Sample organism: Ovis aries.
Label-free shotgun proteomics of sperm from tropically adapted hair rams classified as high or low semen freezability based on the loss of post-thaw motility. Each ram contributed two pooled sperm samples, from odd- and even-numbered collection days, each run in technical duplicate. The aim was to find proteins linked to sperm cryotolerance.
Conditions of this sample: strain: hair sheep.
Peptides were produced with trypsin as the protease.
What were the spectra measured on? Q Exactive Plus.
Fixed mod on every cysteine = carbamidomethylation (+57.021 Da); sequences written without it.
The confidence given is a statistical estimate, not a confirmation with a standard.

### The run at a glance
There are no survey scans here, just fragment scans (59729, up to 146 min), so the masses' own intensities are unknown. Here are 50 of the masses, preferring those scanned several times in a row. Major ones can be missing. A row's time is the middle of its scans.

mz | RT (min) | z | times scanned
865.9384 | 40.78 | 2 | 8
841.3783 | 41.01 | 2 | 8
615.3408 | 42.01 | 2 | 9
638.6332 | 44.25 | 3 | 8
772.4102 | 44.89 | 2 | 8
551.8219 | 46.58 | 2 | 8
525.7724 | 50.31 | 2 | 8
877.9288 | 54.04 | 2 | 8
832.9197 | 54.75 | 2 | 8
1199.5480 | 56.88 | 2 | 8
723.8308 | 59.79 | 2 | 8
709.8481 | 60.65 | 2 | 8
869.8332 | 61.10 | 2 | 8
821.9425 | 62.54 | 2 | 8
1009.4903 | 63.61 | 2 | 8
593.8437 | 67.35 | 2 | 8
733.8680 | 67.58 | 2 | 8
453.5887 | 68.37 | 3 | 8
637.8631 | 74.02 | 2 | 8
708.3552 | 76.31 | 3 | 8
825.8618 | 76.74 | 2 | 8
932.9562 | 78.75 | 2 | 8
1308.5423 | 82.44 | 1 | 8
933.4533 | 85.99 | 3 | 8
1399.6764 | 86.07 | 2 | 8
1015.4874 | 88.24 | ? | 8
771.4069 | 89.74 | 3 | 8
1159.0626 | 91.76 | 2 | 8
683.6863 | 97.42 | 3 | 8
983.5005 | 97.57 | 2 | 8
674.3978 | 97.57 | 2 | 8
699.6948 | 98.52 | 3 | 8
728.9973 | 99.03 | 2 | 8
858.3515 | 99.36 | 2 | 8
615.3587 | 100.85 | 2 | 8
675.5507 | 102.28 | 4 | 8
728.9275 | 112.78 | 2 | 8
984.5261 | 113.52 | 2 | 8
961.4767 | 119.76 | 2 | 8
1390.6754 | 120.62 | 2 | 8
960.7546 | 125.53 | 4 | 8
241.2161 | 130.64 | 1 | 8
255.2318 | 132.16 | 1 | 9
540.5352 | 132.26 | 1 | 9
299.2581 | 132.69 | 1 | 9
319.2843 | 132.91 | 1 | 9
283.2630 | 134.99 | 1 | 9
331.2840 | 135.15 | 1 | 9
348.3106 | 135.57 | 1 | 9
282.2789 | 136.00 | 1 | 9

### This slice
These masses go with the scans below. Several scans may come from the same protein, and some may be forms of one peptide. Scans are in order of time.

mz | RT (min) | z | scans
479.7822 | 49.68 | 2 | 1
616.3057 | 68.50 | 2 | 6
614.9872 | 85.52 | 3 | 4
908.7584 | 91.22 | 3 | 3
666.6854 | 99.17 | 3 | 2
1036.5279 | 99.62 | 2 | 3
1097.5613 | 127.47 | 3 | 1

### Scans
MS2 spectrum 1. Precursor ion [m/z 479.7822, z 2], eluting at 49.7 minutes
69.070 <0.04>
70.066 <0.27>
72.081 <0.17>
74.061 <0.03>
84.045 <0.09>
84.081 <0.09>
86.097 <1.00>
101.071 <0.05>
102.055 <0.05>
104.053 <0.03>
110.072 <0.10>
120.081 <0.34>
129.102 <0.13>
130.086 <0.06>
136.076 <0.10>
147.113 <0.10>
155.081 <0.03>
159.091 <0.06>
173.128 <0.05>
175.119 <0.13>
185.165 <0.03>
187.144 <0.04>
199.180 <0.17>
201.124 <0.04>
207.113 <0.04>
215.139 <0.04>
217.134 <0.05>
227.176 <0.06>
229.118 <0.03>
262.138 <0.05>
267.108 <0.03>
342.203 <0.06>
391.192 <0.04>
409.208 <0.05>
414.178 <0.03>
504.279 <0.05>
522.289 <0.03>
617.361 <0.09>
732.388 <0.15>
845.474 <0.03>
Proposed peptides:
* ILDLLTDR (confidence 0.99)
From: Maestro heat like repeat family member 2B (MROH2B, A0AC11B5U8)
Matched peaks:
* 175.119 = y1
* 391.192 = y3
* 504.279 = y4
* 617.361 = y5
* 732.388 = y6
* 845.474 = y7
* 227.176 = b2
* 342.203 = b3
* 199.180 = a2
* 187.144 = int. LT-CO
* 201.124 = int. LD-CO
* 215.139 = int. LT
* 229.118 = int. LD
* 74.061 = imm T
* 86.097 = imm L/I

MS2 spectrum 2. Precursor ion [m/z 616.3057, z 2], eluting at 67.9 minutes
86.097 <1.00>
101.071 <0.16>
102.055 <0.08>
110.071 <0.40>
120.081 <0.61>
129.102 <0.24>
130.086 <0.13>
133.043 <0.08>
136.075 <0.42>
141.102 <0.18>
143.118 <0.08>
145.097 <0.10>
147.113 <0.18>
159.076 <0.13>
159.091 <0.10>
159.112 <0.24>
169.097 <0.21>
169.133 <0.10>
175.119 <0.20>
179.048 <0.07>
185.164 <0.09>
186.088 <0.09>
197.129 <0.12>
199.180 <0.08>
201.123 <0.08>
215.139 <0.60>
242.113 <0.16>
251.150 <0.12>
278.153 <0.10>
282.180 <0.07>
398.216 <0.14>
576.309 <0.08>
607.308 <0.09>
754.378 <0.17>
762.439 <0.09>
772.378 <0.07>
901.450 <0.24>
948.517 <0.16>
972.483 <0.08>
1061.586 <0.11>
Proposed peptides:
* TGTAFFSELMK (confidence 0.99)
From: Maestro heat like repeat family member 2B (MROH2B, A0AC11B5U8)
Matched peaks:
* 147.113 = y1
* 278.153 = y2
* 607.308 = y5
* 754.378 = y6
* 901.450 = y7
* 972.483 = y8
* 159.076 = b2
* 129.102 = y1-H2O
* 130.086 = y1-NH3
* 242.113 = b3-H2O
* 86.097 = imm L/I
* 102.055 = imm E
* 120.081 = imm F

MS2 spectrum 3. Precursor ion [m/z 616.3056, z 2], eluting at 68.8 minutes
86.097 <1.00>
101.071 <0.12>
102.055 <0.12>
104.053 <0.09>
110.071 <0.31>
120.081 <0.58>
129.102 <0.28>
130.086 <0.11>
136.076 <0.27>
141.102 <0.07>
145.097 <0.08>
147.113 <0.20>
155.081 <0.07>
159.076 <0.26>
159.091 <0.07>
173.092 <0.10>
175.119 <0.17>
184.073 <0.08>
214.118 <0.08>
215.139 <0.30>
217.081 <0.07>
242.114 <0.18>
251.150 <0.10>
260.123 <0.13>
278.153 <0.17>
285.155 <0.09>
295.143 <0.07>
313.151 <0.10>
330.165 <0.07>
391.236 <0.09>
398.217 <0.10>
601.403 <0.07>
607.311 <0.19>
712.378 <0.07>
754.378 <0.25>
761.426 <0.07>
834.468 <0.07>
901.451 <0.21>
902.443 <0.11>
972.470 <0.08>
Same precursor as scan 2. Recurring here: that scan's b2, y1, y2, y5, y6 and y7.
Proposed peptides:
* TGTAFFSELMK (confidence 0.99)
From: Maestro heat like repeat family member 2B (MROH2B, A0AC11B5U8)
Matched peaks:
* 147.113 = y1
* 278.153 = y2
* 391.236 = y3
* 607.311 = y5
* 754.378 = y6
* 901.451 = y7
* 159.076 = b2
* 260.123 = b3
* 129.102 = y1-H2O
* 130.086 = y1-NH3
* 242.114 = b3-H2O
* 313.151 = b4-H2O
* 145.097 = int. TA-CO
* 155.081 = int. TA-H2O
* 173.092 = int. TA
* 217.081 = int. SE
* 295.143 = int. FF
* 330.165 = int. SEL
* 86.097 = imm L/I
* 102.055 = imm E
* 104.053 = imm M
* 120.081 = imm F

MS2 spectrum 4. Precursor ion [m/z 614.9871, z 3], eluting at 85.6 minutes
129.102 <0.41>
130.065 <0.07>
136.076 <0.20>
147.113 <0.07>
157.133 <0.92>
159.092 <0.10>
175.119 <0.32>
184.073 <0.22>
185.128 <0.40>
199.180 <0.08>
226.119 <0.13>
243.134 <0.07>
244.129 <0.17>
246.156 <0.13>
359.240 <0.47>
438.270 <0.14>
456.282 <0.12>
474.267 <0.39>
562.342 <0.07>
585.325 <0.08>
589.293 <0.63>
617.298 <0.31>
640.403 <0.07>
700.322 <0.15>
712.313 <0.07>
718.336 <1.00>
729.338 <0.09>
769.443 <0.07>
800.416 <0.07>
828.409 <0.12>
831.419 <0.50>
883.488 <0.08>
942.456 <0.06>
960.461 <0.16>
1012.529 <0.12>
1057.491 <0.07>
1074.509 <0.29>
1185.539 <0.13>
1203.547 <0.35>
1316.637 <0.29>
Proposed peptides:
* ALVDKLENELEDDLAR (confidence 0.99)
From: Maestro heat like repeat family member 2B (MROH2B, A0AC11B5U8)
Matched peaks:
* 175.119 = y1
* 246.156 = y2
* 359.240 = y3
* 474.267 = y4
* 589.293 = y5
* 718.336 = y6
* 831.419 = y7
* 960.461 = y8
* 1074.509 = y9
* 1203.547 = y10
* 1316.637 = y11
* 185.128 = b2
* 640.403 = b6
* 769.443 = b7
* 883.488 = b8
* 1012.529 = b9
* 700.322 = y6-H2O
* 942.456 = y8-H2O
* 1185.539 = y10-H2O
* 157.133 = a2
* 243.134 = int. LE
* 244.129 = int. DK
* 456.282 = int. LVDK

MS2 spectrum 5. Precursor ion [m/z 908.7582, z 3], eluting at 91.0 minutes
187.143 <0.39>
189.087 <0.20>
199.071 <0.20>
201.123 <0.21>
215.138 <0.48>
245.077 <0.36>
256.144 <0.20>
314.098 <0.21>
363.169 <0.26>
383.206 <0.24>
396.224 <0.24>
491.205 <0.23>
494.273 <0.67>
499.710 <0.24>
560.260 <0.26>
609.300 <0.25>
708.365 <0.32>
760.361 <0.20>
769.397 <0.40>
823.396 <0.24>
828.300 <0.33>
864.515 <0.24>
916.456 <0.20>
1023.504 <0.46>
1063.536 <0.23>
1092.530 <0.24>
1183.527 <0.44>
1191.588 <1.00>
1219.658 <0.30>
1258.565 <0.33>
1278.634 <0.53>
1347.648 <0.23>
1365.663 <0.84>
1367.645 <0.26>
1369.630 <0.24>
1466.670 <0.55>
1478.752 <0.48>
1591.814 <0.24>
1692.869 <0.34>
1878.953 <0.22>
Proposed peptides:
* ESDEGDNVWTLLSSPSTHHIGVCAL (confidence 0.90)
From: Maestro heat like repeat family member 2B (MROH2B, A0AC11B5U8)
Matched peaks:
* 363.169 = y3
* 769.397 = y7
* 1191.588 = y11
* 1278.634 = y12
* 1365.663 = y13
* 1478.752 = y14
* 1591.814 = y15
* 1692.869 = y16
* 1878.953 = y17
* 1347.648 = y13-H2O
* 199.071 = b2-H2O
* 314.098 = b3-H2O
* 828.300 = b8-H2O
* 189.087 = a2
* 187.143 = int. TL-CO
* 201.123 = int. LS
* 215.138 = int. TL
* 245.077 = int. DE
* 560.260 = int. PSTHH

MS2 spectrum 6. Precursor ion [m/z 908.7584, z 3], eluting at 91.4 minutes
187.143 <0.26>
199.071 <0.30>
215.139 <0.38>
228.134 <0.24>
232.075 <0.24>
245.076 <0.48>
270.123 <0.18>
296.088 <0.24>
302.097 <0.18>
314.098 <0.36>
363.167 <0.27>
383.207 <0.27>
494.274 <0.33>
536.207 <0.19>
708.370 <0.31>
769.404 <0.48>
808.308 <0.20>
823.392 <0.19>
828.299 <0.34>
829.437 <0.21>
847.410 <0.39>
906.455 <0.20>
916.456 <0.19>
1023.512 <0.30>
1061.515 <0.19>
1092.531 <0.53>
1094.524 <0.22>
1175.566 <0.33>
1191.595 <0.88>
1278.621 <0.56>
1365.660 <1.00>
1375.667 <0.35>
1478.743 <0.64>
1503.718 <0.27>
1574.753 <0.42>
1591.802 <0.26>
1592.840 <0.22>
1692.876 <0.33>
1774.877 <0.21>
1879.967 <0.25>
The same precursor as scan 5 and at about the same time. Shared peaks include scan 5's y3, y7, y11, y12, y13, y14, y15 and y16.
Proposed peptides:
* ESDEGDNVWTLLSSPSTHHIGVCAL (confidence 0.90)
From: Maestro heat like repeat family member 2B (MROH2B, A0AC11B5U8)
Matched peaks:
* 363.167 = y3
* 769.404 = y7
* 906.455 = y8
* 1094.524 = y10
* 1191.595 = y11
* 1278.621 = y12
* 1365.660 = y13
* 1478.743 = y14
* 1591.802 = y15
* 1692.876 = y16
* 199.071 = b2-H2O
* 314.098 = b3-H2O
* 828.299 = b8-H2O
* 187.143 = int. TL-CO
* 215.139 = int. TL
* 232.075 = int. CA
* 245.076 = int. DE
* 302.097 = int. DEG

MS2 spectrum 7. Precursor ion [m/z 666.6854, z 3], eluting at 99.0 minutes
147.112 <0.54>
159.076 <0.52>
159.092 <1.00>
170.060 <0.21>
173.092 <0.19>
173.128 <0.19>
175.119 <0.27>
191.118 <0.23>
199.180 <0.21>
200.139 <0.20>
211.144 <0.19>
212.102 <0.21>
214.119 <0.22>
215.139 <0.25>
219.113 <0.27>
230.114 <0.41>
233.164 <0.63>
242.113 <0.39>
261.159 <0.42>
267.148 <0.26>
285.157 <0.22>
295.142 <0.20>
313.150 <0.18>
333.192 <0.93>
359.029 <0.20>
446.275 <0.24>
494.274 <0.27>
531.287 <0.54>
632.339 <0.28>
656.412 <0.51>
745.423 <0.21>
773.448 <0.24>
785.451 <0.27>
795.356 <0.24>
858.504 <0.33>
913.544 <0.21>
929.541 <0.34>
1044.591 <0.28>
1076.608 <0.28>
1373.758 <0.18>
Against scan 2, this peptide measures about 766.44 Da heavier. Recurring here: that scan's b2 and y1. Moved by the same mass: scan 2's y2 to 1044.591 (y8 here), y5 to 1373.758 (y11 here).
Proposed peptides:
* TGTAFFSELMKEPILWK (confidence 0.99)
From: Maestro heat like repeat family member 2B (MROH2B, A0AC11B5U8)
Matched peaks:
* 147.112 = y1
* 333.192 = y2
* 446.275 = y3
* 656.412 = y5
* 785.451 = y6
* 913.544 = y7
* 1044.591 = y8
* 1373.758 = y11
* 159.076 = b2
* 242.113 = b3-H2O
* 313.150 = b4-H2O
* 173.092 = int. TA
* 191.118 = int. AF-CO
* 211.144 = int. PI
* 212.102 = int. GTA-H2O
* 219.113 = int. AF
* 230.114 = int. GTA
* 267.148 = int. FF-CO
* 295.142 = int. FF
* 159.092 = imm W

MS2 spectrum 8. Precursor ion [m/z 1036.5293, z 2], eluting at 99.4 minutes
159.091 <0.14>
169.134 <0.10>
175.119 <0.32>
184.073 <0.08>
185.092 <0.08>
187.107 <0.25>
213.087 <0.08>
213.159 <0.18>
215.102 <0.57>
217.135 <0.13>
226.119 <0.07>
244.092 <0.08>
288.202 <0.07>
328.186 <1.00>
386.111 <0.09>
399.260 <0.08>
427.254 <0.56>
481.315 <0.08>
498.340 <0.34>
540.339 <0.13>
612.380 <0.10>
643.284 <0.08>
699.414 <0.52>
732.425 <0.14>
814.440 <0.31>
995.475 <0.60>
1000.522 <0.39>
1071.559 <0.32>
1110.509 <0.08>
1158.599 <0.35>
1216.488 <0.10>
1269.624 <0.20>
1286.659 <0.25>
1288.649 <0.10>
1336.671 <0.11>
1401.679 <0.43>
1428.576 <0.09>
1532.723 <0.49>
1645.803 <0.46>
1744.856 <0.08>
Proposed peptides:
* DVLVLMDQSAWDSNPILR (confidence 0.99)
From: Maestro heat like repeat family member 2B (MROH2B, A0AC11B5U8)
Matched peaks:
* 175.119 = y1
* 288.202 = y2
* 498.340 = y4
* 612.380 = y5
* 699.414 = y6
* 814.440 = y7
* 1000.522 = y8
* 1071.559 = y9
* 1158.599 = y10
* 1286.659 = y11
* 1401.679 = y12
* 1532.723 = y13
* 1645.803 = y14
* 1744.856 = y15
* 215.102 = b2
* 328.186 = b3
* 427.254 = b4
* 540.339 = b5
* 481.315 = y4-NH3
* 1269.624 = y11-NH3
* 187.107 = a2
* 399.260 = a4
* 213.159 = int. VL
* 244.092 = int. DQ
* 159.091 = imm W

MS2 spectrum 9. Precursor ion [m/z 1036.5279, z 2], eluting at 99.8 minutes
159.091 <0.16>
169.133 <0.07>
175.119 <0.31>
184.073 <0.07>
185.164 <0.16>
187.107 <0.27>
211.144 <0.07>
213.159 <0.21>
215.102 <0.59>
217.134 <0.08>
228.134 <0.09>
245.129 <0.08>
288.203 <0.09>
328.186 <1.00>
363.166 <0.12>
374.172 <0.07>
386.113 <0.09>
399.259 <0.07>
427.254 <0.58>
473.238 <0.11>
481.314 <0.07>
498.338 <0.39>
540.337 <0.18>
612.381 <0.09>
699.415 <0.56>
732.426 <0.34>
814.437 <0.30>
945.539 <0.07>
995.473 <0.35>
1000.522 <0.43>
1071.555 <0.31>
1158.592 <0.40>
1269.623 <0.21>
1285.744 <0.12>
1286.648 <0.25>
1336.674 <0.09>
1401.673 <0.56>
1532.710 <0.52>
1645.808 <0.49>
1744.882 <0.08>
The same precursor as scan 8 and at about the same time. The peaks in common include scan 8's y7, y8, y9, y10, y11, y12, y13 and y14.
Proposed peptides:
* DVLVLMDQSAWDSNPILR (confidence 0.99)
From: Maestro heat like repeat family member 2B (MROH2B, A0AC11B5U8)
Matched peaks:
* 175.119 = y1
* 288.203 = y2
* 498.338 = y4
* 612.381 = y5
* 699.415 = y6
* 814.437 = y7
* 1000.522 = y8
* 1071.555 = y9
* 1158.592 = y10
* 1286.648 = y11
* 1401.673 = y12
* 1532.710 = y13
* 1645.808 = y14
* 215.102 = b2
* 328.186 = b3
* 427.254 = b4
* 540.337 = b5
* 481.314 = y4-NH3
* 1269.623 = y11-NH3
* 187.107 = a2
* 399.259 = a4
* 185.164 = int. VL-CO
* 211.144 = int. PI
* 213.159 = int. VL
* 245.129 = int. LM
* 159.091 = imm W

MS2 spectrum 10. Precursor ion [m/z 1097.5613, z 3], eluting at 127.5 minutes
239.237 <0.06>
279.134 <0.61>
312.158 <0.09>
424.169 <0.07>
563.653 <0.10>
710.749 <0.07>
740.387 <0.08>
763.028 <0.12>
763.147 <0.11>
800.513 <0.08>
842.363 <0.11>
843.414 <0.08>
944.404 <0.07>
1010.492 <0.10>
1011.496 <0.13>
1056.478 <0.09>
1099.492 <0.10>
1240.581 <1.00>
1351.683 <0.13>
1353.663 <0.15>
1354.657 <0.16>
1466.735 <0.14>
Proposed peptides:
* SMAVWQHGIILDITEQLLPSLTSSSENYR with an M+2 precursor (confidence 0.90)
From: Maestro heat like repeat family member 2B (MROH2B, A0AC11B5U8)
Matched peaks:
* 842.363 = y7
* 1240.581 = y11
* 1353.663 = y12
* 1466.735 = y13
* 1010.492 = b9
* 1351.683 = b12
* 1011.496 = b9 isotope
* 1354.657 = y12 isotope

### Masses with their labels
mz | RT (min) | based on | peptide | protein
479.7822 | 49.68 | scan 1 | ILDLLTDR | MROH2B
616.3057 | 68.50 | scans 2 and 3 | TGTAFFSELMK | MROH2B
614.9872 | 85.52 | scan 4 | ALVDKLENELEDDLAR | MROH2B
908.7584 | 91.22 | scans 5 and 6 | ESDEGDNVWTLLSSPSTHHIGVCAL | MROH2B
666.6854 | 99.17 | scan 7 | TGTAFFSELMKEPILWK | MROH2B
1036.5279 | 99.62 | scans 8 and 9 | DVLVLMDQSAWDSNPILR | MROH2B
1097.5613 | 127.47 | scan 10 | SMAVWQHGIILDITEQLLPSLTSSSENYR with an M+2 precursor | MROH2B

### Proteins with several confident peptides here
- Scans 1, 2, 3, 4, 5, 6, 7, 8, 9 and 10: 7 peptides of Maestro heat like repeat family member 2B (MROH2B, A0AC11B5U8). These scans cover residues 1120-1135, 1224-1248, 1251-1279, 1281-1297, 1303-1320 and 1372-1379 of its 1586 residues.